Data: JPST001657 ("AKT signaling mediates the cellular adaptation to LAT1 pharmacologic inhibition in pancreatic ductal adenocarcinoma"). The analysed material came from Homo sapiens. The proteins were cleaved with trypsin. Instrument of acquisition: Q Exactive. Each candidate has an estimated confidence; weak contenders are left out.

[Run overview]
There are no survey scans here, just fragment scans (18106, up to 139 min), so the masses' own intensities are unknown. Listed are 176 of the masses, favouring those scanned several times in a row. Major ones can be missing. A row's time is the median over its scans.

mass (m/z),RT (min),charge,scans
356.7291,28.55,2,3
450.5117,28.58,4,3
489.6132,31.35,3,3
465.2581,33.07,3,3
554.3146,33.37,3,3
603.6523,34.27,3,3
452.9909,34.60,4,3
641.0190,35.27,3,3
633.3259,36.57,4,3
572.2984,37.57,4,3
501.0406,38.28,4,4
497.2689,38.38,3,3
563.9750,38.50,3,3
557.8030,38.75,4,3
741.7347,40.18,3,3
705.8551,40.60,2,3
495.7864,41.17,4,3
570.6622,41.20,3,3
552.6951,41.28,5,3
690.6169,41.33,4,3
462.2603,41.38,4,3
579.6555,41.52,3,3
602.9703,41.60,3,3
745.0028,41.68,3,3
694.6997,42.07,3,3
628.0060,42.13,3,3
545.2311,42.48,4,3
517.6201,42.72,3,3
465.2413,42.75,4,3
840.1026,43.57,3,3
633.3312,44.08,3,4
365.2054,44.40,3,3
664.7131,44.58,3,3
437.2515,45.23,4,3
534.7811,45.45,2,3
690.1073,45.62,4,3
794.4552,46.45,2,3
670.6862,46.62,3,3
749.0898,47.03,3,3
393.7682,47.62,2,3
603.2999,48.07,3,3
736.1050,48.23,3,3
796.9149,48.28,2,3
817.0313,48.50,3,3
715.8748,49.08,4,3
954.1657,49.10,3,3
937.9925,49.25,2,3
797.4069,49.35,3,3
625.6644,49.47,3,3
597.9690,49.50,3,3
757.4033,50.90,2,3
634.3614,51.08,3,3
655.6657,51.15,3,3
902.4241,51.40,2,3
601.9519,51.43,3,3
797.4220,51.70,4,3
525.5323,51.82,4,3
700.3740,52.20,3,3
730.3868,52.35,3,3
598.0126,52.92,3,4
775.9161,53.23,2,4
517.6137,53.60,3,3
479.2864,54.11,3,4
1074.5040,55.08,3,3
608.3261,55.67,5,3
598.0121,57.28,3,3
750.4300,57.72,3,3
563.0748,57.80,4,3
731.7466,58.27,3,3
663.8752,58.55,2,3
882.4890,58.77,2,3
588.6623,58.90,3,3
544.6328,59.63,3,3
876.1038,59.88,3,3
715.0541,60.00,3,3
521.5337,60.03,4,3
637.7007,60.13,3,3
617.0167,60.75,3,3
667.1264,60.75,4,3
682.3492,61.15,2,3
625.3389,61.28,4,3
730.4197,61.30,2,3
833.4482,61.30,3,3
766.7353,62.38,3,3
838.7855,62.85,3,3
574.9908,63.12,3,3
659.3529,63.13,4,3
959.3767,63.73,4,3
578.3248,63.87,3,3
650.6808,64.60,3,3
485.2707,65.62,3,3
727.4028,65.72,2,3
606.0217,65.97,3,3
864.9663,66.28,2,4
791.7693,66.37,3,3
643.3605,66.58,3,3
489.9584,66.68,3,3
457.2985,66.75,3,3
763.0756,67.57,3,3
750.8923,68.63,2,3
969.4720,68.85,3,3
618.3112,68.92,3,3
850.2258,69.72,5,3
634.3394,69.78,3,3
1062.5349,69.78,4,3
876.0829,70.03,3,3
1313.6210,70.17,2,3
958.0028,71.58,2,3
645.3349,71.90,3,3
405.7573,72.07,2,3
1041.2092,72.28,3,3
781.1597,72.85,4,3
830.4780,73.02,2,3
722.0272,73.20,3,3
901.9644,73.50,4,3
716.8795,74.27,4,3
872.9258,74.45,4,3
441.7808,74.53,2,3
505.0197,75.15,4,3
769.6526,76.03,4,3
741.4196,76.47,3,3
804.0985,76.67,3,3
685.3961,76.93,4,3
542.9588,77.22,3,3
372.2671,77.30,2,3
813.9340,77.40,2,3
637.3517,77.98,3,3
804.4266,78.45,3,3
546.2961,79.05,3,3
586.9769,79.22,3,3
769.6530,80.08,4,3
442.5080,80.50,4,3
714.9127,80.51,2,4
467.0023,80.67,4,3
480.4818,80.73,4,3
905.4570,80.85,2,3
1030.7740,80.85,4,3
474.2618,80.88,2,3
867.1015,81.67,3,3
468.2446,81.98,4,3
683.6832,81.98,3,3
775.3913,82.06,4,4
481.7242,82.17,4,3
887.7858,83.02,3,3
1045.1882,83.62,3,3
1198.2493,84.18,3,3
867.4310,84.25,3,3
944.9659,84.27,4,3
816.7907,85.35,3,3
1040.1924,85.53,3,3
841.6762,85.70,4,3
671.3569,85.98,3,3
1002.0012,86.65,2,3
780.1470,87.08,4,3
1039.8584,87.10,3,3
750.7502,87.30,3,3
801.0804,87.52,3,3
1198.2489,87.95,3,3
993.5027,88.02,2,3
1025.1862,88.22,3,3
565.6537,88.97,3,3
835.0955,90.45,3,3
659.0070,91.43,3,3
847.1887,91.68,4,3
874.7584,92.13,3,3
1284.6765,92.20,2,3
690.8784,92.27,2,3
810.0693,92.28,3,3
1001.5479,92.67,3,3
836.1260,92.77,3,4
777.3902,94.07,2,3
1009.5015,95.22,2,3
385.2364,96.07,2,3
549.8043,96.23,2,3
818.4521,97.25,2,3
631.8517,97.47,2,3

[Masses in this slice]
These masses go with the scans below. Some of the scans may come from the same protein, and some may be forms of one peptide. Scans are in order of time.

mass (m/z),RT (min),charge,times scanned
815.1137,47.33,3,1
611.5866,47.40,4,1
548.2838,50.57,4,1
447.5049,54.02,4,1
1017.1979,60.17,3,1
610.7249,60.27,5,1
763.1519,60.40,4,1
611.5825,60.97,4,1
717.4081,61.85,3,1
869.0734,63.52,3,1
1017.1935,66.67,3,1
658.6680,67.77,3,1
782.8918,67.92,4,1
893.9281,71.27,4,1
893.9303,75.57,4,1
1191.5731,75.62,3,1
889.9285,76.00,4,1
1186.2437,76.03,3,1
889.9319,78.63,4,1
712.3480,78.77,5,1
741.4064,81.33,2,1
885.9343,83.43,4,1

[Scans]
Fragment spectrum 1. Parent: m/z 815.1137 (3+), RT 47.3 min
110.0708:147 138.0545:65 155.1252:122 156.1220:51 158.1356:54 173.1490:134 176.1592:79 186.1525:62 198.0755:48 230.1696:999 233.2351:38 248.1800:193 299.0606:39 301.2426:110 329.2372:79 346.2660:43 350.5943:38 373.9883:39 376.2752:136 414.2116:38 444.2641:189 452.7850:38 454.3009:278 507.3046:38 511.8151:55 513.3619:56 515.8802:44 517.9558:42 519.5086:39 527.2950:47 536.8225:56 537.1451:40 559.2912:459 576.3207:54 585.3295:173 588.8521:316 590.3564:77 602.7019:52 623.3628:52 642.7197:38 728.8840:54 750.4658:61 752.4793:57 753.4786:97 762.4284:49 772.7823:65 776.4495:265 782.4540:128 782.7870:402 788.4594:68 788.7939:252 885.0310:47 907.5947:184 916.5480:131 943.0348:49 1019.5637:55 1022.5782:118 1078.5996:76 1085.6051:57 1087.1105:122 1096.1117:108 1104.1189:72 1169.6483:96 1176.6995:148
Matched peaks: 230.1696 is tag ion; 559.2912 is b3; 588.8521 is y7^2; 454.3009 is y4^2; 444.2641 is b2; 907.5947 is y4; 585.3295 is b7-H3PO4^2; 1176.6995 is y7; 376.2752 is y1; 916.5480 is b4; 782.4540 is precursor-H3PO4^3; 301.2426 is a1; 1169.6483 is b7-H3PO4; 329.2372 is b1; 511.8151 is y5^2; 623.3628 is y8-H3PO4^2; 507.3046 is b5^2
Best candidate: [TMT6plex]-VDDK[TMT6plex]PSS[Phospho]PGDSSK[TMT6plex]K[TMT6plex]
Confidence: secure
Source protein: Chromobox protein homolog 8 (CBX8, Q9HC52)

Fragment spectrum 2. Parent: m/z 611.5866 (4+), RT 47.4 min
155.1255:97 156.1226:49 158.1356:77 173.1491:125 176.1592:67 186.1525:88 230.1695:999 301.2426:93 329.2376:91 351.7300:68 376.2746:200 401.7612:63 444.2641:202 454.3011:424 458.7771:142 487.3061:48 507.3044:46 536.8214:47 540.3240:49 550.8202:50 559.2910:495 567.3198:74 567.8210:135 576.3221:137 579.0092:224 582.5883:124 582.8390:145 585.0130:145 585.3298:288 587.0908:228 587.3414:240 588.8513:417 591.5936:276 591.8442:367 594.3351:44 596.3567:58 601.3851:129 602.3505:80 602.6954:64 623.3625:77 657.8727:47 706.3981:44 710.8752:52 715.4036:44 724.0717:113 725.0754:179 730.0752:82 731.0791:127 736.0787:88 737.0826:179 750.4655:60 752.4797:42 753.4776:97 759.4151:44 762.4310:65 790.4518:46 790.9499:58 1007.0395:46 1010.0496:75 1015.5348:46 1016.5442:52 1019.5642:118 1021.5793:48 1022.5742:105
The same neutral mass as scan 1, at another charge and at about the same time. Shared peaks include scan 1's b1, b2, b3, b5^2, y1, y4^2 and y7^2.
Matched peaks: 230.1695 is tag ion; 559.2910 is b3; 454.3011 is y4^2; 588.8513 is y7^2; 585.3298 is b7-H3PO4^2; 587.3414 is precursor-H3PO4^4 isotope; 587.0908 is precursor-H3PO4^4; 444.2641 is b2; 376.2746 is y1; 458.7771 is b4^2; 301.2426 is a1; 329.2376 is b1; 623.3625 is y8-H3PO4^2; 550.8202 is b6^2; 540.3240 is y6^2; 507.3044 is b5^2; 715.4036 is y10-H3PO4^2
Best candidate: [TMT6plex]-VDDK[TMT6plex]PSS[Phospho]PGDSSK[TMT6plex]K[TMT6plex]
Confidence: secure
Source protein: Chromobox protein homolog 8 (CBX8, Q9HC52)

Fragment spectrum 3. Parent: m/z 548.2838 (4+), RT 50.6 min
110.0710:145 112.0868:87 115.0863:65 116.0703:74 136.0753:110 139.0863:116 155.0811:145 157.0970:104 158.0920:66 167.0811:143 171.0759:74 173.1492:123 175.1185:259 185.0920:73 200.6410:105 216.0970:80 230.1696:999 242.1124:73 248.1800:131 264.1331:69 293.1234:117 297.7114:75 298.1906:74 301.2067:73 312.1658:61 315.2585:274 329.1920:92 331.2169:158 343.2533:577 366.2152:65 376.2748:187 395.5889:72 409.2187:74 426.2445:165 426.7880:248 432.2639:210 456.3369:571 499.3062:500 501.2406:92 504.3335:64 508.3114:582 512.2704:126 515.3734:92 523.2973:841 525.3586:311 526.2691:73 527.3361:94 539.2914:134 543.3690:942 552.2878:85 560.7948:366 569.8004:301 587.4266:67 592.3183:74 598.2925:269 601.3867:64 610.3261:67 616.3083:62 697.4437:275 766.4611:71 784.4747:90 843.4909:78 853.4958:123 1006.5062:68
Matched peaks: 230.1696 is tag ion; 543.3690 is b3; 523.2973 is y5; 343.2533 is b1; 456.3369 is b2; 560.7948 is y11-H3PO4^2; 525.3586 is b3-H2O; 697.4437 is b5; 315.2585 is a1; 175.1185 is y1; 426.2445 is y4; 155.0811 is internal PG; 167.0811 is internal SP-H2O; 512.2704 is y10-H3PO4^2; 853.4958 is b7-H2O; 157.0970 is internal SP-CO; 329.1920 is y3; 515.3734 is a3; 784.4747 is b6; 112.0868 is imm. R-NH3; 592.3183 is y6-H3PO4; 409.2187 is y4-NH3; 185.0920 is internal SP; 242.1124 is internal SPG; 766.4611 is b6-H2O; 158.0920 is y1-NH3; 312.1658 is y3-NH3
Best candidate: [TMT6plex]-IISPGSSTPSSTRS[Phospho]PPPGR
Confidence: uncertain
Also possible: [TMT6plex]-IISPGSSTPS[Phospho]STRSPPPGR (outside chance); [TMT6plex]-IISPGSSTPSS[Phospho]TRSPPPGR (outside chance); [TMT6plex]-IISPGSSTPSST[Phospho]RSPPPGR (outside chance)
Source protein: Regulation of nuclear pre-mRNA domain-containing protein 2 (RPRD2, Q5VT52)

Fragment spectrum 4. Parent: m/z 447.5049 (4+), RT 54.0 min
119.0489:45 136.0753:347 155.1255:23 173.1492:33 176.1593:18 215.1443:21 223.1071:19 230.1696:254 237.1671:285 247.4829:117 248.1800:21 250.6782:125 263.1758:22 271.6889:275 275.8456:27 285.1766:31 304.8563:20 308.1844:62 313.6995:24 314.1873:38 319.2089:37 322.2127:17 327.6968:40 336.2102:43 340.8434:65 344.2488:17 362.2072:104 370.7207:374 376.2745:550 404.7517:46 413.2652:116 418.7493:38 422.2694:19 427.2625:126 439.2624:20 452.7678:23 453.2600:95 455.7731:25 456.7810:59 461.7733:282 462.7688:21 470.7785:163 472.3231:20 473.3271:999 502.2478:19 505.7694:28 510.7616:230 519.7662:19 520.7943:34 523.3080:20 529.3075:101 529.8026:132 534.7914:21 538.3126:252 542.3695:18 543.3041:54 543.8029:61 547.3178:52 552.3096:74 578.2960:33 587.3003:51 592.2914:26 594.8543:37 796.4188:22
Matched peaks: 473.3271 is y2; 376.2745 is y1; 370.7207 is b4-H3PO4^2; 136.0753 is imm. Y; 237.1671 is y2^2; 271.6889 is b2^2; 230.1696 is tag ion; 510.7616 is b6-H2O^2; 470.7785 is b6-H3PO4^2; 427.2625 is b5-H3PO4^2; 552.3096 is b7-H3PO4^2; 336.2102 is b3^2; 327.6968 is b3-NH3^2; 592.2914 is b7-H2O^2; 263.1758 is b2-NH3^2; 519.7662 is b6^2; 542.3695 is b2
Best candidate: [TMT6plex]-RRES[Phospho]LSYIPK[TMT6plex]
Confidence: secure
Source protein: Pleckstrin homology domain-containing family G member 3 (PLEKHG3, A1L390)

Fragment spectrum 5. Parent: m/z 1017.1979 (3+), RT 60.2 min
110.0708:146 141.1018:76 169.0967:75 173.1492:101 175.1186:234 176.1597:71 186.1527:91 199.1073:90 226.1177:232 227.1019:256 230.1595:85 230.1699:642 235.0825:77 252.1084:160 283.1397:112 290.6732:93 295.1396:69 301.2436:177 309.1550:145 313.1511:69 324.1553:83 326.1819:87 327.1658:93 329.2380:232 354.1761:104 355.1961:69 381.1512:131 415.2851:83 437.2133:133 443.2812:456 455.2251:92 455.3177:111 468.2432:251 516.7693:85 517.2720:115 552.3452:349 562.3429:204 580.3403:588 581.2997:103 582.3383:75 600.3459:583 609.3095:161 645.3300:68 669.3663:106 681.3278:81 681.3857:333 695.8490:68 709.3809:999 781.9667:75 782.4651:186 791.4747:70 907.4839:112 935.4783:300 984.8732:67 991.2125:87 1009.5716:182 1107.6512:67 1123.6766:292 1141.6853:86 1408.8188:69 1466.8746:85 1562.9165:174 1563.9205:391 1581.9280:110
Matched peaks: 709.3809 is b4; 230.1699 is tag ion; 580.3403 is b3; 600.3459 is y5; 443.2812 is b2; 552.3452 is a3; 681.3857 is a4; 935.4783 is b6; 1123.6766 is y8-H3PO4; 227.1019 is internal EP; 468.2432 is b6^2; 175.1186 is y1; 226.1177 is internal PAG; 329.2380 is b1; 562.3429 is y8-H3PO4^2; 301.2436 is a1; 1562.9165 is y13-H3PO4; 609.3095 is b10^2; 252.1084 is internal NH; 110.0708 is imm. H; 381.1512 is internal NHE; 907.4839 is a6; 283.1397 is internal PAGG; 455.3177 is internal PK[TMT6plex]; 669.3663 is y6-H3PO4; 354.1761 is internal PAGGA; 327.1658 is internal GATP; 290.6732 is b3^2; 455.2251 is internal PAGGAT; 199.1073 is internal TP; 516.7693 is b7^2; 324.1553 is internal PEP; 415.2851 is a2; 141.1018 is internal PA-CO; 169.0967 is internal PA; 582.3383 is y5-H2O; 781.9667 is y13-H3PO4^2; 295.1396 is internal PSQ-H2O; 355.1961 is b4^2; 313.1511 is internal PSQ
Best candidate: [TMT6plex]-VNHEPEPAGGATPGATLPK[TMT6plex]S[Phospho]PSQLR
Confidence: secure
Source protein: Myc box-dependent-interacting protein 1 (BIN1, O00499)

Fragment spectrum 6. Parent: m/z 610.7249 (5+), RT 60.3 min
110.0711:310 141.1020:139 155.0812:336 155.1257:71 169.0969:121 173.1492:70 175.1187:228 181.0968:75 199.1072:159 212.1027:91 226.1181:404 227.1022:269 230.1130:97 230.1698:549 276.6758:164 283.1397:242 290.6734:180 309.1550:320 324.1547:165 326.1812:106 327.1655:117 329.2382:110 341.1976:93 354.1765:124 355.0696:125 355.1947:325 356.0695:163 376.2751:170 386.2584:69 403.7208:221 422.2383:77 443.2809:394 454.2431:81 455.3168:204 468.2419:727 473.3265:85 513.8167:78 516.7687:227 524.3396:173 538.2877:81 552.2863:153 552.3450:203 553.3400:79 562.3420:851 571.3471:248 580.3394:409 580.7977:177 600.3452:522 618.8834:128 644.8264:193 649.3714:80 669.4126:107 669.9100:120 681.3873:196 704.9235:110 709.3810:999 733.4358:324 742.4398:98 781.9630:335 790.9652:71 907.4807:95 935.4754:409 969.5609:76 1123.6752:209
Same neutral mass as scan 5, at another charge and at about the same time. Recurring here: scan 5's b3^2, b4, b4^2, b6, b6^2, b7^2, y1 and y5.
Matched peaks: 709.3810 is b4; 562.3420 is y8-H3PO4^2; 468.2419 is b6^2; 230.1698 is tag ion; 600.3452 is y5; 935.4754 is b6; 580.3394 is b3; 226.1181 is internal PAG; 443.2809 is b2; 155.0812 is internal PG; 781.9630 is y13-H3PO4^2; 355.1947 is b4^2; 733.4358 is y12-H3PO4^2; 110.0711 is imm. H; 227.1022 is internal EP; 283.1397 is internal PAGG; 175.1187 is y1; 516.7687 is b7^2; 403.7208 is b5^2; 1123.6752 is y8-H3PO4; 455.3168 is internal PK[TMT6plex]; 552.3450 is a3; 681.3873 is a4; 644.8264 is b11^2; 290.6734 is b3^2; 580.7977 is b9^2; 324.1547 is internal PEP; 199.1072 is internal TP; 552.2863 is b8^2; 141.1020 is internal PA-CO; 618.8834 is y9-H3PO4^2; 354.1765 is internal PAGGA; 169.0969 is internal PA; 669.9100 is y10-H3PO4^2 isotope; 327.1655 is internal GATP; 329.2382 is b1; 704.9235 is y11-H3PO4^2; 669.4126 is y10-H3PO4^2; 230.1130 is internal GAT; 907.4807 is a6; 212.1027 is internal GAT-H2O; 513.8167 is y7-H3PO4^2; 181.0968 is internal TP-H2O
Best candidate: [TMT6plex]-VNHEPEPAGGATPGATLPK[TMT6plex]S[Phospho]PSQLR
Confidence: secure
Source protein: Myc box-dependent-interacting protein 1 (BIN1, O00499)

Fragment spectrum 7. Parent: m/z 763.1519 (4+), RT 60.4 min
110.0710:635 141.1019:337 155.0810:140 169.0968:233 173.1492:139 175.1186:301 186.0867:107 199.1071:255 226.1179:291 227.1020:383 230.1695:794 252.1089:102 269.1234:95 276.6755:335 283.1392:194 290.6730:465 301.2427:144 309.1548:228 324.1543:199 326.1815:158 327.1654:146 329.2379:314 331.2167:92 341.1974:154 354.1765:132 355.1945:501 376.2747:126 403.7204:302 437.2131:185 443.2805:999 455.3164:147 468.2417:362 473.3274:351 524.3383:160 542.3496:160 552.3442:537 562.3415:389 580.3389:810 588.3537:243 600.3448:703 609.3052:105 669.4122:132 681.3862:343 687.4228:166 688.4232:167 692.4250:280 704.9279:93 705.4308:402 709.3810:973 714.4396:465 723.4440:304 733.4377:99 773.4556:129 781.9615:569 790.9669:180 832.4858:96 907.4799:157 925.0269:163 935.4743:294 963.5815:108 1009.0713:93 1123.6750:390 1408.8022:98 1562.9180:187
Same neutral mass as scan 5, at another charge and at about the same time. Recurring here: that scan's b3^2, b4, b4^2, b6, b6^2, b10^2, y1 and y5.
Matched peaks: 443.2805 is b2; 709.3810 is b4; 580.3389 is b3; 230.1695 is tag ion; 600.3448 is y5; 110.0710 is imm. H; 781.9615 is y13-H3PO4^2; 552.3442 is a3; 355.1945 is b4^2; 290.6730 is b3^2; 1123.6750 is y8-H3PO4; 562.3415 is y8-H3PO4^2; 227.1020 is internal EP; 468.2417 is b6^2; 681.3862 is a4; 141.1019 is internal PA-CO; 329.2379 is b1; 403.7204 is b5^2; 175.1186 is y1; 935.4743 is b6; 226.1179 is internal PAG; 199.1071 is internal TP; 169.0968 is internal PA; 324.1543 is internal PEP; 283.1392 is internal PAGG; 1562.9180 is y13-H3PO4; 925.0269 is y17-H3PO4^2; 907.4799 is a6; 455.3164 is internal PK[TMT6plex]; 327.1654 is internal GATP; 301.2427 is a1; 155.0810 is internal PG; 354.1765 is internal PAGGA; 669.4122 is y10-H3PO4^2; 186.0867 is internal AGG; 609.3052 is b10^2; 252.1089 is internal NH; 733.4377 is y12-H3PO4^2; 832.4858 is y14-H3PO4^2; 1009.0713 is y19-H3PO4^2; 704.9279 is y11-H3PO4^2
Best candidate: [TMT6plex]-VNHEPEPAGGATPGATLPK[TMT6plex]S[Phospho]PSQLR
Confidence: secure
Source protein: Myc box-dependent-interacting protein 1 (BIN1, O00499)

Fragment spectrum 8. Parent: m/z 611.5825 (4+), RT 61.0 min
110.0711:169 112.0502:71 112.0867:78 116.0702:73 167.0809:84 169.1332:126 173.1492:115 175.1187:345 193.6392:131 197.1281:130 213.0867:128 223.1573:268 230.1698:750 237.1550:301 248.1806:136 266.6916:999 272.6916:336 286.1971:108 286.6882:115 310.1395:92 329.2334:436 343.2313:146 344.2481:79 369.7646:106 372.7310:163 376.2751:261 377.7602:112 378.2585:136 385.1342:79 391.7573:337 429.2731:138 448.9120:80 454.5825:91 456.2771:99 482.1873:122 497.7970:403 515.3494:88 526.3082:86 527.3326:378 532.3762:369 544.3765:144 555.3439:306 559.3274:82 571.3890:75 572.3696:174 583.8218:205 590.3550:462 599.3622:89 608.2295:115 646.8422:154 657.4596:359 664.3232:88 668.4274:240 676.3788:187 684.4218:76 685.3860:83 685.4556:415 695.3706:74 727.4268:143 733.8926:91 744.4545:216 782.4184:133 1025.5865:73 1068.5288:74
Matched peaks: 266.6916 is y2^2; 230.1698 is tag ion; 590.3550 is y9-H3PO4^2; 685.4556 is b4; 497.7970 is b7^2; 527.3326 is y7^2; 532.3762 is y2; 657.4596 is a4; 175.1187 is y1; 391.7573 is b5^2; 555.3439 is b3-NH3; 237.1550 is b2^2; 668.4274 is b4-NH3; 744.4545 is y4; 583.8218 is b9^2; 676.3788 is y11-H3PO4^2; 572.3696 is b3; 372.7310 is y4^2; 646.8422 is b11-H3PO4^2; 343.2313 is b4^2; 544.3765 is a3; 727.4268 is y4-NH3; 429.2731 is y5^2; 782.4184 is y13-H3PO4^2; 193.6392 is b1^2; 197.1281 is internal PV; 213.0867 is internal PD; 169.1332 is internal PV-CO; 482.1873 is internal PPDGN[Deamidated]; 286.6882 is b3^2; 456.2771 is b2-NH3; 310.1395 is internal PPD; 733.8926 is y12-H3PO4^2; 515.3494 is y2-NH3; 526.3082 is b8^2; 385.1342 is internal PDGN[Deamidated]; 112.0867 is imm. R-NH3; 695.3706 is b12-H3PO4^2
Best candidate: [TMT6plex]-RSVLPPDGN[Deamidated]GS[Phospho]PVLPDK[TMT6plex]R
Confidence: probable
Source protein: ADP-ribosylation factor-like protein 6-interacting protein 6 (ARL6IP6, Q8N6S5)

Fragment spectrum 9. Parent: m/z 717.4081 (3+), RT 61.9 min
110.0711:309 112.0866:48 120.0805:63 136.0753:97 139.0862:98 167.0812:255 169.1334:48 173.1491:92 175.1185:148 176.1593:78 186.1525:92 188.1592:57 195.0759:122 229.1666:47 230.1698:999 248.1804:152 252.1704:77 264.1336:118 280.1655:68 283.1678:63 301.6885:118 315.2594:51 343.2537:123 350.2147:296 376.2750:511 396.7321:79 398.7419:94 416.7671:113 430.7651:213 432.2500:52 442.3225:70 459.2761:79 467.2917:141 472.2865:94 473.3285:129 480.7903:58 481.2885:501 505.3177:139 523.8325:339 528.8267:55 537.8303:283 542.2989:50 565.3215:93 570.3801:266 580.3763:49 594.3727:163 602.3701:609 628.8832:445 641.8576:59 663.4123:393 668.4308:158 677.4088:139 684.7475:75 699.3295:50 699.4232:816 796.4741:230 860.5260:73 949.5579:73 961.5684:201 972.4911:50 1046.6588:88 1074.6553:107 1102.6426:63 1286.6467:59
Matched peaks: 230.1698 is tag ion; 699.4232 is y4; 602.3701 is y3; 376.2750 is y1; 481.2885 is b5^2; 628.8832 is b8-H3PO4^2; 350.2147 is y4^2; 537.8303 is b6^2; 796.4741 is y5; 430.7651 is b4^2; 961.5684 is b5; 594.3727 is b7^2; 505.3177 is y2; 677.4088 is b9-H3PO4^2; 301.6885 is y3^2; 1074.6553 is b6; 472.2865 is b5-H2O^2; 398.7419 is y5^2; 1046.6588 is a6; 684.7475 is precursor-H3PO4^3; 860.5260 is b4; 528.8267 is b6-H2O^2
Best candidate: [TMT6plex]-GK[TMT6plex]SETILS[Phospho]PPPEK[TMT6plex]
Confidence: secure
Source protein: Core histone macro-H2A.2 (MACROH2A2, Q9P0M6)

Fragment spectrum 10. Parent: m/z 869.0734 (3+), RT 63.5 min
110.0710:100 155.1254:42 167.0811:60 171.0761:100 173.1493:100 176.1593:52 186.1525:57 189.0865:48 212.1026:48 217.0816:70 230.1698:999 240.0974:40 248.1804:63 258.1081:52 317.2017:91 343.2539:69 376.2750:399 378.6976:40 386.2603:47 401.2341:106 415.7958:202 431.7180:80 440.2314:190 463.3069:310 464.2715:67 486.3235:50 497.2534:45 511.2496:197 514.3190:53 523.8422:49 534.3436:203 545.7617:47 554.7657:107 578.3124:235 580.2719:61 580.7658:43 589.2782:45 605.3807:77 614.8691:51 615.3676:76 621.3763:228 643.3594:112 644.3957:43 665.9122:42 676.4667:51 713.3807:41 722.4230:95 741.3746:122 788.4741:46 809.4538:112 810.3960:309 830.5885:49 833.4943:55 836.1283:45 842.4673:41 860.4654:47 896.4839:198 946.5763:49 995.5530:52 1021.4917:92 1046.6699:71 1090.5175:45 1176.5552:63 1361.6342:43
Matched peaks: 230.1698 is tag ion; 376.2750 is y1; 463.3069 is y2; 810.3960 is b5-H3PO4; 578.3124 is b3; 621.3763 is y4; 534.3436 is y3; 896.4839 is y7; 440.2314 is y7-NH3^2; 741.3746 is b4; 809.4538 is y6; 722.4230 is y5; 1021.4917 is b7-H3PO4; 317.2017 is b1; 464.2715 is b2; 995.5530 is y8; 713.3807 is a4
Best candidate: [TMT6plex]-SFNYS[Phospho]PNSSTSEVSSTSASK[TMT6plex]
Confidence: secure
Source protein: Regulation of nuclear pre-mRNA domain-containing protein 2 (RPRD2, Q5VT52)

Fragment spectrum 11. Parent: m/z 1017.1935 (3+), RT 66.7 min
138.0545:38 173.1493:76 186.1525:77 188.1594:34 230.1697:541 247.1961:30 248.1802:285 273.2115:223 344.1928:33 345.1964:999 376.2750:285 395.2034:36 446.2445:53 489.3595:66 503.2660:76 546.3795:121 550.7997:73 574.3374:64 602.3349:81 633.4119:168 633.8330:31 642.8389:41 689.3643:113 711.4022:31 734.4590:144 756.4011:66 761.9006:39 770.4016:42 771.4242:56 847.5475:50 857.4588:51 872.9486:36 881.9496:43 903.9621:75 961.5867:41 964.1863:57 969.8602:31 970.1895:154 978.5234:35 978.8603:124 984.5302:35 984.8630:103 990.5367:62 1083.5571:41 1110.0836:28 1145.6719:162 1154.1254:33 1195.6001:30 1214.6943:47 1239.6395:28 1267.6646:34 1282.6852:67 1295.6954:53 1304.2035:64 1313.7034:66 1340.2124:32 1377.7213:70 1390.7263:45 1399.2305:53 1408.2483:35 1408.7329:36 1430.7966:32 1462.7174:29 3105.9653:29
Matched peaks: 345.1964 is b1; 230.1697 is tag ion; 376.2750 is y1; 633.4119 is y4; 1145.6719 is y9; 734.4590 is y5; 546.3795 is y3; 984.8630 is precursor-H3PO4^3 isotope; 903.9621 is b17-H3PO4^2; 489.3595 is y2; 1304.2035 is y25-H3PO4^2; 847.5475 is y6; 1214.6943 is y10-H2O; 961.5867 is y7; 984.5302 is precursor-H3PO4^3; 1430.7966 is y12; 633.8330 is b11-H3PO4^2
Best candidate: [TMT6plex]-N[Deamidated]T[Phospho]GVSPASRPSPGTPTSPSNLTSGLK[TMT6plex]
Confidence: probable
Source protein: Regulation of nuclear pre-mRNA domain-containing protein 2 (RPRD2, Q5VT52)

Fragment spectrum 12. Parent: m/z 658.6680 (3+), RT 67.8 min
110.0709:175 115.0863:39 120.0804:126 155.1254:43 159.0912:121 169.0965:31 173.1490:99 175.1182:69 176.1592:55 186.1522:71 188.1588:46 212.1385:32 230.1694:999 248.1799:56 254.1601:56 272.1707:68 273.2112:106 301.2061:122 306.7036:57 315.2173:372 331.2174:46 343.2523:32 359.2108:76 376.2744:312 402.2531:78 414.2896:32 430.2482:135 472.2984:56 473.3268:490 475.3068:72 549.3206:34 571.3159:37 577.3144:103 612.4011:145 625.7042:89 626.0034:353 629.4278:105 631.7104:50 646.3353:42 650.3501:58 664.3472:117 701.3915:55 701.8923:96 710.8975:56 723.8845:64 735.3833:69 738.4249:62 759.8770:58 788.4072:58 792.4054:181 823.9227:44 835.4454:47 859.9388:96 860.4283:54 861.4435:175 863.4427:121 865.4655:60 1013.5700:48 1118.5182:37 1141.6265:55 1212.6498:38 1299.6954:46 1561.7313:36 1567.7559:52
Matched peaks: 230.1694 is tag ion; 315.2173 is y3^2; 626.0034 is precursor-H3PO4^3; 376.2744 is y1; 792.4054 is b6; 612.4011 is y3-NH3; 430.2482 is b2; 120.0804 is imm. F; 301.2061 is b1; 159.0912 is imm. W; 863.4427 is b7; 664.3472 is b4; 273.2112 is a1; 629.4278 is y3; 577.3144 is b3; 402.2531 is a2; 735.3833 is b5; 723.8845 is y11-H3PO4^2; 788.4072 is y12-H3PO4^2; 650.3501 is y10-H3PO4^2; 306.7036 is y3-NH3^2; 254.1601 is internal PR; 1141.6265 is y8-H3PO4; 1013.5700 is y6-H3PO4; 835.4454 is a7; 1299.6954 is y10-H3PO4; 646.3353 is b4-H2O; 571.3159 is y8-H3PO4^2; 549.3206 is a3
Best candidate: [TMT6plex]-AEFSAGAWS[Phospho]EPRK[TMT6plex]
Confidence: secure
Source protein: ADP-ribosylation factor-like protein 6-interacting protein 6 (ARL6IP6, Q8N6S5)

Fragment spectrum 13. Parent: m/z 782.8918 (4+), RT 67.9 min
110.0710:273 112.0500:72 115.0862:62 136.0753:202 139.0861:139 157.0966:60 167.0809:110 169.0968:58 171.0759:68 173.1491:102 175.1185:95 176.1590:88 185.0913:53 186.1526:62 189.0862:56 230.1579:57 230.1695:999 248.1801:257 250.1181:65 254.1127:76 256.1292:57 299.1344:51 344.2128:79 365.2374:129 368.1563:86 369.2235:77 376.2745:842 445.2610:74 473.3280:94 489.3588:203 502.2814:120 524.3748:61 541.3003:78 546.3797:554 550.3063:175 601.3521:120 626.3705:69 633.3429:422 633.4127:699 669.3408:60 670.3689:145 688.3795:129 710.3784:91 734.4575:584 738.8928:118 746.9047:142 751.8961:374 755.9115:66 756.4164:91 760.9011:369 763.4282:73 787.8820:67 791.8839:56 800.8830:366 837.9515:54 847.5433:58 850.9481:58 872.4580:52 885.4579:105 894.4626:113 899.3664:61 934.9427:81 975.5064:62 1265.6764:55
Matched peaks: 230.1695 is tag ion; 376.2745 is y1; 633.4127 is y4; 734.4575 is y5; 546.3797 is y3; 633.3429 is b11-H3PO4^2; 760.9011 is b14-H3PO4^2; 800.8830 is b14-H2O^2; 489.3588 is y2; 550.3063 is b9^2; 670.3689 is b5-H2O; 688.3795 is b5; 502.2814 is b3; 601.3521 is b4; 167.0809 is internal SP-H2O; 710.3784 is b13-H3PO4^2; 344.2128 is b1; 541.3003 is b9-H2O^2; 445.2610 is b2; 171.0759 is internal TS-H2O; 157.0966 is internal GV; 169.0968 is internal PA; 847.5433 is y6; 256.1292 is internal SPA; 189.0862 is internal TS; 1265.6764 is b11-H3PO4; 185.0913 is internal SP; 299.1344 is internal PSN
Best candidate: [TMT6plex]-NTGVSPASRPS[Phospho]PGTPTS[Phospho]PSNLTSGLK[TMT6plex]
Confidence: outside chance
Also possible: [TMT6plex]-NTGVSPASRPS[Phospho]PGT[Phospho]PTSPSNLTSGLK[TMT6plex] (outside chance); [TMT6plex]-NTGVSPASRPS[Phospho]PGTPTSPS[Phospho]NLTSGLK[TMT6plex] (outside chance); [TMT6plex]-NTGVSPAS[Phospho]RPSPGTPTS[Phospho]PSNLTSGLK[TMT6plex] (outside chance)
Source protein: Regulation of nuclear pre-mRNA domain-containing protein 2 (RPRD2, Q5VT52), if the peptide is right

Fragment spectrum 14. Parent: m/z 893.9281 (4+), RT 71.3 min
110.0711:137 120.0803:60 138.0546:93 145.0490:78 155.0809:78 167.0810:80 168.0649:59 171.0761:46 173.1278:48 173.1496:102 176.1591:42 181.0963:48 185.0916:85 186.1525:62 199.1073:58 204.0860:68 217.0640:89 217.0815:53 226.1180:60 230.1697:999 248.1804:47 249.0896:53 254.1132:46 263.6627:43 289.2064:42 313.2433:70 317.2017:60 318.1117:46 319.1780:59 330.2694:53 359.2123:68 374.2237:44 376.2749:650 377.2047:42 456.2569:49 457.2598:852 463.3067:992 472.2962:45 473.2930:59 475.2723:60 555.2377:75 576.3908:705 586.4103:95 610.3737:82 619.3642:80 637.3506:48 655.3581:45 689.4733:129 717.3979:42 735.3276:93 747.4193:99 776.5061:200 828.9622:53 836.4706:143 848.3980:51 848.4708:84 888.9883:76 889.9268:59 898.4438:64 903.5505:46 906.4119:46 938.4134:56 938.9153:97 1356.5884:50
Matched peaks: 230.1697 is tag ion; 463.3067 is y2; 457.2598 is b3-H3PO4; 576.3908 is y3; 376.2749 is y1; 776.5061 is y5; 689.4733 is y4; 938.9153 is b12^2 isotope; 735.3276 is b5-H2O; 555.2377 is b3; 898.4438 is b7-H3PO4; 317.2017 is b1; 473.2930 is internal DK[TMT6plex]; 199.1073 is internal PT; 938.4134 is b12^2; 217.0815 is internal DT; 249.0896 is internal TM[Oxidation]; 181.0963 is internal PT-H2O; 655.3581 is b5-H3PO4; 374.2237 is b2; 289.2064 is a1
Best candidate: [TMT6plex]-SGT[Phospho]PTQDEM[Oxidation]MDK[TMT6plex]PTSSSVDTM[Oxidation]SLLSK[TMT6plex]
Confidence: uncertain
Also possible: [TMT6plex]-SGT[Phospho]PTQDEMM[Oxidation]DK[TMT6plex]PTSSSVDTM[Oxidation]SLLSK[TMT6plex] (uncertain)
Source protein: Regulation of nuclear pre-mRNA domain-containing protein 2 (RPRD2, Q5VT52)

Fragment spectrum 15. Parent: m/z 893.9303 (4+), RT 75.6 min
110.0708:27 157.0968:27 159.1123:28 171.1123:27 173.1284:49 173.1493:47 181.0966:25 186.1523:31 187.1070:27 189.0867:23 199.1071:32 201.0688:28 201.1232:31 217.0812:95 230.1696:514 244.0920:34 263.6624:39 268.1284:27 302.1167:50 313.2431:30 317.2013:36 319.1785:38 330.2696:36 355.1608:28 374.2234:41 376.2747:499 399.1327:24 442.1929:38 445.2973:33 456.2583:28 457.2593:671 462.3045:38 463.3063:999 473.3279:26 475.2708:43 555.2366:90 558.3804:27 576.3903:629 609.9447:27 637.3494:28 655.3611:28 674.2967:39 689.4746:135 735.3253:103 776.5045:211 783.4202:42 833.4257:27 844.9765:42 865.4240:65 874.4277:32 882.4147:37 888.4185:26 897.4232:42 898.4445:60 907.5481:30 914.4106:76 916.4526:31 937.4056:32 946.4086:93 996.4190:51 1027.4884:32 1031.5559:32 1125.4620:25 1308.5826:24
Matched peaks: 463.3063 is y2; 457.2593 is b3-H3PO4; 576.3903 is y3; 230.1696 is tag ion; 376.2747 is y1; 776.5045 is y5; 689.4746 is y4; 735.3253 is b5-H2O; 217.0812 is internal DT; 946.4086 is b12^2; 555.2366 is b3; 898.4445 is b7-H3PO4; 996.4190 is b7; 173.1284 is internal SL-CO; 897.4232 is b12-H3PO4^2; 783.4202 is b6-H3PO4; 374.2234 is b2; 442.1929 is internal PTQD; 317.2013 is b1; 244.0920 is internal QD; 445.2973 is y2-H2O; 1027.4884 is b8-H3PO4; 199.1071 is internal PT; 937.4056 is b12-H2O^2; 201.1232 is internal SL; 907.5481 is y6; 655.3611 is y10^2; 159.1123 is internal SV-CO; 187.1070 is internal SV; 171.1123 is internal PT-CO; 558.3804 is y3-H2O; 1125.4620 is b8; 181.0966 is internal PT-H2O; 189.0867 is internal TS
Best candidate: [TMT6plex]-SGT[Phospho]PTQDEM[Oxidation]M[Oxidation]DK[TMT6plex]PTSSSVDTMSLLSK[TMT6plex]
Confidence: probable
Source protein: Regulation of nuclear pre-mRNA domain-containing protein 2 (RPRD2, Q5VT52)

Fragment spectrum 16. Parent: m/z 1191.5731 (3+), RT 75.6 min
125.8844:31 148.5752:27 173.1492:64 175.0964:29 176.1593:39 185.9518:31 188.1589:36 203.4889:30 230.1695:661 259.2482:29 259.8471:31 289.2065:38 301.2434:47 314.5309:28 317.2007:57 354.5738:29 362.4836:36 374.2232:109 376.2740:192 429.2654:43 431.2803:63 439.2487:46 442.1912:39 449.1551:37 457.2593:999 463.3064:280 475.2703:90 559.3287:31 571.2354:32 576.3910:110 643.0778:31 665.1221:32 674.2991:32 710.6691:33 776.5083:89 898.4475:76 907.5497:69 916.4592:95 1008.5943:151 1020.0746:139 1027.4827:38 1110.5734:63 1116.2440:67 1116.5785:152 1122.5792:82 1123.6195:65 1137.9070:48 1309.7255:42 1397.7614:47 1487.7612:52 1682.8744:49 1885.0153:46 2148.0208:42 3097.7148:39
Same neutral mass as scan 15, in a different charge state and at about the same time. A modification may sit on another residue here, which would move the fragments between the two sites. Shared peaks include scan 15's b1, b2, y1, y2, y3, y5 and y6.
Matched peaks: 457.2593 is b3-H2O; 230.1695 is tag ion; 463.3064 is y2; 376.2740 is y1; 1008.5943 is y7; 1020.0746 is y15^2; 576.3910 is y3; 374.2232 is b2; 475.2703 is b3; 776.5083 is y5; 898.4475 is b7-H3PO4; 907.5497 is y6; 1123.6195 is y8; 317.2007 is b1; 1309.7255 is y10; 289.2065 is a1; 1027.4827 is b8-H3PO4
Best candidate: [TMT6plex]-SGTPT[Phospho]QDEM[Oxidation]M[Oxidation]DK[TMT6plex]PTSSSVDTMSLLSK[TMT6plex]
Confidence: uncertain
Also possible: [TMT6plex]-SGT[Phospho]PTQDEM[Oxidation]M[Oxidation]DK[TMT6plex]PTSSSVDTMSLLSK[TMT6plex] (uncertain)
Source protein: Regulation of nuclear pre-mRNA domain-containing protein 2 (RPRD2, Q5VT52)

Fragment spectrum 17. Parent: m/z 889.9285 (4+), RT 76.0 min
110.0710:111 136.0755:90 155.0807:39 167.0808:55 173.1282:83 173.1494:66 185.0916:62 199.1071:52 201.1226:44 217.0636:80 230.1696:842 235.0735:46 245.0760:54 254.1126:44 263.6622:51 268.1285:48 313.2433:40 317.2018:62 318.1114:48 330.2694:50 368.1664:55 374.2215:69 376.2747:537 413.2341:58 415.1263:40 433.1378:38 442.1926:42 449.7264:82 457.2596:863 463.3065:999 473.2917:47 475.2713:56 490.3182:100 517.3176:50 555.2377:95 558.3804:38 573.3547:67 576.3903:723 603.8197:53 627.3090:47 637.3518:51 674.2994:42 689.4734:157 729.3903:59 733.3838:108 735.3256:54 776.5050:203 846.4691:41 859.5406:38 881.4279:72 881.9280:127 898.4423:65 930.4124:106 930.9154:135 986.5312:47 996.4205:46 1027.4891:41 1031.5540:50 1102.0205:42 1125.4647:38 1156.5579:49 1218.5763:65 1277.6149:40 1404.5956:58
Compared with scan 15, this peptide measures about 16.01 Da lighter. Shared peaks include that scan's b3, b7, b8, y1, y2, y3, y4 and y5.
Matched peaks: 463.3065 is y2; 457.2596 is b3-H3PO4; 230.1696 is tag ion; 576.3903 is y3; 376.2747 is y1; 776.5050 is y5; 689.4734 is y4; 930.9154 is b12^2 isotope; 881.9280 is b12-H3PO4^2 isotope; 930.4124 is b12^2; 555.2377 is b3; 173.1282 is internal SL-CO; 217.0636 is internal M[Oxidation]S-H2O; 881.4279 is b12-H3PO4^2; 374.2215 is b2; 898.4423 is b7-H3PO4; 317.2018 is b1; 1404.5956 is b11-H3PO4; 735.3256 is b5-H2O; 245.0760 is internal DE; 199.1071 is internal PT; 473.2917 is internal DK[TMT6plex]; 235.0735 is internal M[Oxidation]S; 996.4205 is b7; 201.1226 is internal SL; 442.1926 is internal PTQD; 1027.4891 is b8-H3PO4; 859.5406 is y6-CH4SO; 558.3804 is y3-H2O; 1125.4647 is b8
Best candidate: [TMT6plex]-SGT[Phospho]PTQDEMMDK[TMT6plex]PTSSSVDTM[Oxidation]SLLSK[TMT6plex]
Confidence: probable
Source protein: Regulation of nuclear pre-mRNA domain-containing protein 2 (RPRD2, Q5VT52)

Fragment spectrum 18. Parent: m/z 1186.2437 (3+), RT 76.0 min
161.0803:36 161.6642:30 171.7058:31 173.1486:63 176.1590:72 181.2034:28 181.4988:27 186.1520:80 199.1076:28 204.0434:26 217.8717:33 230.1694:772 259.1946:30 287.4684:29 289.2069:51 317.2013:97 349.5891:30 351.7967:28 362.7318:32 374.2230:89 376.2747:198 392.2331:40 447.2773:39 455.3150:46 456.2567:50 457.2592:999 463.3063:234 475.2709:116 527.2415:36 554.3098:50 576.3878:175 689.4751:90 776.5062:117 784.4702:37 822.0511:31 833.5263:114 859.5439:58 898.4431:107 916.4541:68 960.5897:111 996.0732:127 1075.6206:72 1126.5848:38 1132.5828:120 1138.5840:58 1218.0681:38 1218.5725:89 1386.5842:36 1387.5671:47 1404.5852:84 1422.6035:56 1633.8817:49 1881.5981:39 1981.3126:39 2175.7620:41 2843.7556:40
Same neutral mass as scan 17, at another charge and at about the same time. A modification may sit on another residue here, which would move the fragments between the two sites. The peaks in common include scan 17's b1, b2, y1, y2, y3, y4 and y5.
Matched peaks: 457.2592 is b3-H2O; 230.1694 is tag ion; 463.3063 is y2; 376.2747 is y1; 576.3878 is y3; 776.5062 is y5; 475.2709 is b3; 960.5897 is y7-CH4SO; 898.4431 is b7-H2O; 317.2013 is b1; 689.4751 is y4; 1218.5725 is b19-H3PO4^2 isotope; 374.2230 is b2; 1404.5852 is b11-H2O; 1075.6206 is y8-CH4SO; 916.4541 is b7; 859.5439 is y6-CH4SO; 1422.6035 is b11; 289.2069 is a1; 554.3098 is b4-H2O; 455.3150 is internal K[TMT6plex]P; 447.2773 is a3; 1218.0681 is b19-H3PO4^2; 199.1076 is internal TP
Best candidate: [TMT6plex]-SGTPTQDEMMDK[TMT6plex]PT[Phospho]SSSVDTM[Oxidation]SLLSK[TMT6plex]
Confidence: probable
Source protein: Regulation of nuclear pre-mRNA domain-containing protein 2 (RPRD2, Q5VT52)

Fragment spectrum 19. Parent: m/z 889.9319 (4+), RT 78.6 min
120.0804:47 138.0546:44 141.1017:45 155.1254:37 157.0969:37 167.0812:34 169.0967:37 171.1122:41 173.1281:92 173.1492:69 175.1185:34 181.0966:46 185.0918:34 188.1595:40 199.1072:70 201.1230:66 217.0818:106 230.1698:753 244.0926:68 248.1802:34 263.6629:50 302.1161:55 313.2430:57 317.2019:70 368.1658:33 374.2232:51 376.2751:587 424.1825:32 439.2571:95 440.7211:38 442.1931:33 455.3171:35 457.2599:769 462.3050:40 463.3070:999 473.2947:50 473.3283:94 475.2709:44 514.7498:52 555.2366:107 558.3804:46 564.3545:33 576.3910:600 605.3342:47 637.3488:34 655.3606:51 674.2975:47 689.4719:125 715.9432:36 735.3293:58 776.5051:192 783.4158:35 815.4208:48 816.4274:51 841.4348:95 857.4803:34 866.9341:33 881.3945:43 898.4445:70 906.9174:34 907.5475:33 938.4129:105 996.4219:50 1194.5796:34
Same neutral mass as scan 18, in a different charge state, but 3 min later. A modification may sit on another residue here, which would move the fragments between the two sites. The peaks in common include that scan's b1, b2, y1, y2, y3, y4 and y5.
Matched peaks: 463.3070 is y2; 457.2599 is b3-H3PO4; 230.1698 is tag ion; 576.3910 is y3; 376.2751 is y1; 776.5051 is y5; 689.4719 is y4; 555.2366 is b3; 217.0818 is internal DT; 938.4129 is b12^2; 173.1281 is internal SL-CO; 199.1072 is internal PT; 317.2019 is b1; 898.4445 is b7-H3PO4; 244.0926 is internal QD; 201.1230 is internal SL; 735.3293 is b5-H2O; 374.2232 is b2; 655.3606 is y10^2; 996.4219 is b7; 473.2947 is internal DK[TMT6plex]; 558.3804 is y3-H2O; 181.0966 is internal PT-H2O; 881.3945 is b6; 171.1122 is internal PT-CO; 455.3171 is internal K[TMT6plex]P; 783.4158 is b6-H3PO4; 442.1931 is internal PTQD; 907.5475 is y6
Best candidate: [TMT6plex]-SGT[Phospho]PTQDEM[Oxidation]MDK[TMT6plex]PTSSSVDTMSLLSK[TMT6plex]
Confidence: uncertain
Also possible: [TMT6plex]-SGT[Phospho]PTQDEMM[Oxidation]DK[TMT6plex]PTSSSVDTMSLLSK[TMT6plex] (uncertain)
Source protein: Regulation of nuclear pre-mRNA domain-containing protein 2 (RPRD2, Q5VT52)

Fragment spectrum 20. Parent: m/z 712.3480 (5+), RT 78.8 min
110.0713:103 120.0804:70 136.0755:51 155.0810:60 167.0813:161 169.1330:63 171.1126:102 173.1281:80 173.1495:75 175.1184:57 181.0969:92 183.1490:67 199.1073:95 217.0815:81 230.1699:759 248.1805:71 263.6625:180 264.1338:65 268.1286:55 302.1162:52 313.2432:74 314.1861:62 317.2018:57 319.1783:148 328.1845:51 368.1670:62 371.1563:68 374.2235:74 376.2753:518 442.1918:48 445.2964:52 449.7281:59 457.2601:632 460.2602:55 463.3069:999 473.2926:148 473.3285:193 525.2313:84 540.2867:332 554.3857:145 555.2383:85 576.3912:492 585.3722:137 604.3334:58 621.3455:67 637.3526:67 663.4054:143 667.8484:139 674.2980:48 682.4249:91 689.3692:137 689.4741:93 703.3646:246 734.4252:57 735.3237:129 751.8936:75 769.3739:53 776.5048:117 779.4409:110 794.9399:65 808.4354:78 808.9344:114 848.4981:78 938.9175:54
Matched peaks: 463.3069 is y2; 230.1699 is tag ion; 457.2601 is b3-H3PO4; 376.2753 is y1; 576.3912 is y3; 735.3237 is b5-H2O; 776.5048 is y5; 689.4741 is y4; 555.2383 is b3; 374.2235 is b2; 604.3334 is internal MDK[TMT6plex]; 317.2018 is b1; 445.2964 is y2-H2O; 442.1918 is internal PTQD
Best candidate: [TMT6plex]-SGT[Phospho]PTQDEMMDK[TMT6plex]PTSSSVDTM[Oxidation]SLLSK[TMT6plex] isolated at M+1
Confidence: uncertain
Also possible: [TMT6plex]-SGT[Phospho]PTQDEM[Oxidation]MDK[TMT6plex]PTSSSVDTMSLLSK[TMT6plex] isolated at M+1 (outside chance); [TMT6plex]-SGT[Phospho]PTQDEMM[Oxidation]DK[TMT6plex]PTSSSVDTMSLLSK[TMT6plex] isolated at M+1 (outside chance)
Source protein: Regulation of nuclear pre-mRNA domain-containing protein 2 (RPRD2, Q5VT52)

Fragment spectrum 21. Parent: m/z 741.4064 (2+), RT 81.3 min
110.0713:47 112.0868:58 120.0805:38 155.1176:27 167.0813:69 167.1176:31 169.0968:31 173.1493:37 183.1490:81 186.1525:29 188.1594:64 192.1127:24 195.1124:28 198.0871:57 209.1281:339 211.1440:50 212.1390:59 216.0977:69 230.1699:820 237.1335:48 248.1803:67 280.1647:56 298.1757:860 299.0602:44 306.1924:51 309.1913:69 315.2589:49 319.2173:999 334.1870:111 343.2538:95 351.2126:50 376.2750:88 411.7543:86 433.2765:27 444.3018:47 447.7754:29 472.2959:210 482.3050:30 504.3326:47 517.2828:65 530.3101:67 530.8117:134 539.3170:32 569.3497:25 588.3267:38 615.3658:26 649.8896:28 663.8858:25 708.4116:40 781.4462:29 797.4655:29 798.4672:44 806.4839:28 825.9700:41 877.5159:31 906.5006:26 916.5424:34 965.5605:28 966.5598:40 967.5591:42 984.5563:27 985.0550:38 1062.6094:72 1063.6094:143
Matched peaks: no assignments
Best candidate: no peptide assigned

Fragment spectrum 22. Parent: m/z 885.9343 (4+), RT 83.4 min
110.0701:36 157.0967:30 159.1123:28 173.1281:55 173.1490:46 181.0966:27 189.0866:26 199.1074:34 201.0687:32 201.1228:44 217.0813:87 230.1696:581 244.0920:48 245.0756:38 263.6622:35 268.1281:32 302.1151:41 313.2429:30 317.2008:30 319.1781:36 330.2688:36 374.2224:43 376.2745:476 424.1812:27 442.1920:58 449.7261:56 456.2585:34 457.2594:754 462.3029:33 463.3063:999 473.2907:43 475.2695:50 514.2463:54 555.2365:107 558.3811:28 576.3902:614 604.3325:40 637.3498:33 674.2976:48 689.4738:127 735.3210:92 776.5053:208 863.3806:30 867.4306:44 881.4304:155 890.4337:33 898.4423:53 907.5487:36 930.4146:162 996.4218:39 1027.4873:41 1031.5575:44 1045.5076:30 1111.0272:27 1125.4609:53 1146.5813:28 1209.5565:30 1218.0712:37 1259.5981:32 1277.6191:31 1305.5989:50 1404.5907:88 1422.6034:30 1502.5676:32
Relative to scan 17, the neutral mass is about 15.98 Da lighter. Recurring here: scan 17's b7, b8, b12^2, y1, y2, y3, y4 and y5.
Matched peaks: 463.3063 is y2; 457.2594 is b3-H3PO4; 576.3902 is y3; 230.1696 is tag ion; 376.2745 is y1; 776.5053 is y5; 930.4146 is b12^2; 881.4304 is precursor-H2O^4; 689.4738 is y4; 555.2365 is b3; 735.3210 is b5-H2O; 1404.5907 is b11-H3PO4; 217.0813 is internal DT; 442.1920 is internal PTQD; 173.1281 is internal SL-CO; 898.4423 is b7-H3PO4; 1125.4609 is b8; 244.0920 is internal QD; 201.1228 is internal SL; 374.2224 is b2; 473.2907 is internal DK[TMT6plex]; 1027.4873 is b8-H3PO4; 604.3325 is internal MDK[TMT6plex]; 996.4218 is b7; 245.0756 is internal DE; 1218.0712 is b19-H3PO4^2; 907.5487 is y6; 199.1074 is internal PT; 1502.5676 is b11; 317.2008 is b1; 863.3806 is b6-H2O; 1209.5565 is b18^2; 558.3811 is y3-H2O; 181.0966 is internal PT-H2O; 1111.0272 is b17-H3PO4^2; 189.0866 is internal TS
Best candidate: [TMT6plex]-SGT[Phospho]PTQDEMMDK[TMT6plex]PTSSSVDTMSLLSK[TMT6plex]
Confidence: secure
Source protein: Regulation of nuclear pre-mRNA domain-containing protein 2 (RPRD2, Q5VT52)

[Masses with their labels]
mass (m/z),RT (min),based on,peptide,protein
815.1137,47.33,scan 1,[TMT6plex]-VDDK[TMT6plex]PSS[Phospho]PGDSSK[TMT6plex]K[TMT6plex],CBX8
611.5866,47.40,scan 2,[TMT6plex]-VDDK[TMT6plex]PSS[Phospho]PGDSSK[TMT6plex]K[TMT6plex],CBX8
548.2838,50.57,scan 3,[TMT6plex]-IISPGSSTPSSTRS[Phospho]PPPGR (site uncertain),RPRD2
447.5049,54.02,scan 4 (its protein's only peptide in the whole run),[TMT6plex]-RRES[Phospho]LSYIPK[TMT6plex],PLEKHG3 (rests on one peptide)
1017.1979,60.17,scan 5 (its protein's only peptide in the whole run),[TMT6plex]-VNHEPEPAGGATPGATLPK[TMT6plex]S[Phospho]PSQLR,BIN1 (rests on one peptide)
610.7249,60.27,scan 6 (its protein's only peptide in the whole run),[TMT6plex]-VNHEPEPAGGATPGATLPK[TMT6plex]S[Phospho]PSQLR,BIN1 (rests on one peptide)
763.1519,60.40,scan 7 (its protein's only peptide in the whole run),[TMT6plex]-VNHEPEPAGGATPGATLPK[TMT6plex]S[Phospho]PSQLR,BIN1 (rests on one peptide)
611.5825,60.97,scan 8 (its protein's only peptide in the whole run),[TMT6plex]-RSVLPPDGN[Deamidated]GS[Phospho]PVLPDK[TMT6plex]R,ARL6IP6 (rests on one peptide)
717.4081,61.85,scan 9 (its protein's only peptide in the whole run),[TMT6plex]-GK[TMT6plex]SETILS[Phospho]PPPEK[TMT6plex],MACROH2A2 (rests on one peptide)
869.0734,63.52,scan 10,[TMT6plex]-SFNYS[Phospho]PNSSTSEVSSTSASK[TMT6plex],RPRD2
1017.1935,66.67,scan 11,[TMT6plex]-N[Deamidated]T[Phospho]GVSPASRPSPGTPTSPSNLTSGLK[TMT6plex],RPRD2
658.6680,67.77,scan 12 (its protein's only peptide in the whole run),[TMT6plex]-AEFSAGAWS[Phospho]EPRK[TMT6plex],ARL6IP6 (rests on one peptide)
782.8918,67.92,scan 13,[TMT6plex]-NTGVSPASRPS[Phospho]PGTPTS[Phospho]PSNLTSGLK[TMT6plex] (only a guess),"RPRD2, if the peptide is right"
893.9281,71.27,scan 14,[TMT6plex]-SGT[Phospho]PTQDEM[Oxidation]MDK[TMT6plex]PTSSSVDTM[Oxidation]SLLSK[TMT6plex] (site uncertain),RPRD2
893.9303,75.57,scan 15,[TMT6plex]-SGT[Phospho]PTQDEM[Oxidation]M[Oxidation]DK[TMT6plex]PTSSSVDTMSLLSK[TMT6plex],RPRD2
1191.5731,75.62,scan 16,[TMT6plex]-SGTPT[Phospho]QDEM[Oxidation]M[Oxidation]DK[TMT6plex]PTSSSVDTMSLLSK[TMT6plex] (site uncertain),RPRD2
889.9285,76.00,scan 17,[TMT6plex]-SGT[Phospho]PTQDEMMDK[TMT6plex]PTSSSVDTM[Oxidation]SLLSK[TMT6plex],RPRD2
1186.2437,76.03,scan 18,[TMT6plex]-SGTPTQDEMMDK[TMT6plex]PT[Phospho]SSSVDTM[Oxidation]SLLSK[TMT6plex],RPRD2
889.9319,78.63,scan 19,[TMT6plex]-SGT[Phospho]PTQDEM[Oxidation]MDK[TMT6plex]PTSSSVDTMSLLSK[TMT6plex] (site uncertain),RPRD2
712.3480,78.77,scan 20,[TMT6plex]-SGT[Phospho]PTQDEMMDK[TMT6plex]PTSSSVDTM[Oxidation]SLLSK[TMT6plex] isolated at M+1 (site uncertain),RPRD2
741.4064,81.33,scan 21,unassigned,-
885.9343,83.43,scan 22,[TMT6plex]-SGT[Phospho]PTQDEMMDK[TMT6plex]PTSSSVDTMSLLSK[TMT6plex],RPRD2

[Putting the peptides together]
- Scans 3, 10, 11, 14, 15, 16, 17, 18, 19, 20 and 22: 4 peptides of Regulation of nuclear pre-mRNA domain-containing protein 2 (RPRD2, Q5VT52). These scans cover residues 469-494, 589-608 and 730-774 of its 1461 residues. Scan 13 may belong here too.
- Scans 8 and 12: 2 peptides of ADP-ribosylation factor-like protein 6-interacting protein 6 (ARL6IP6, Q8N6S5). These scans cover residues 57-87 of its 226 residues.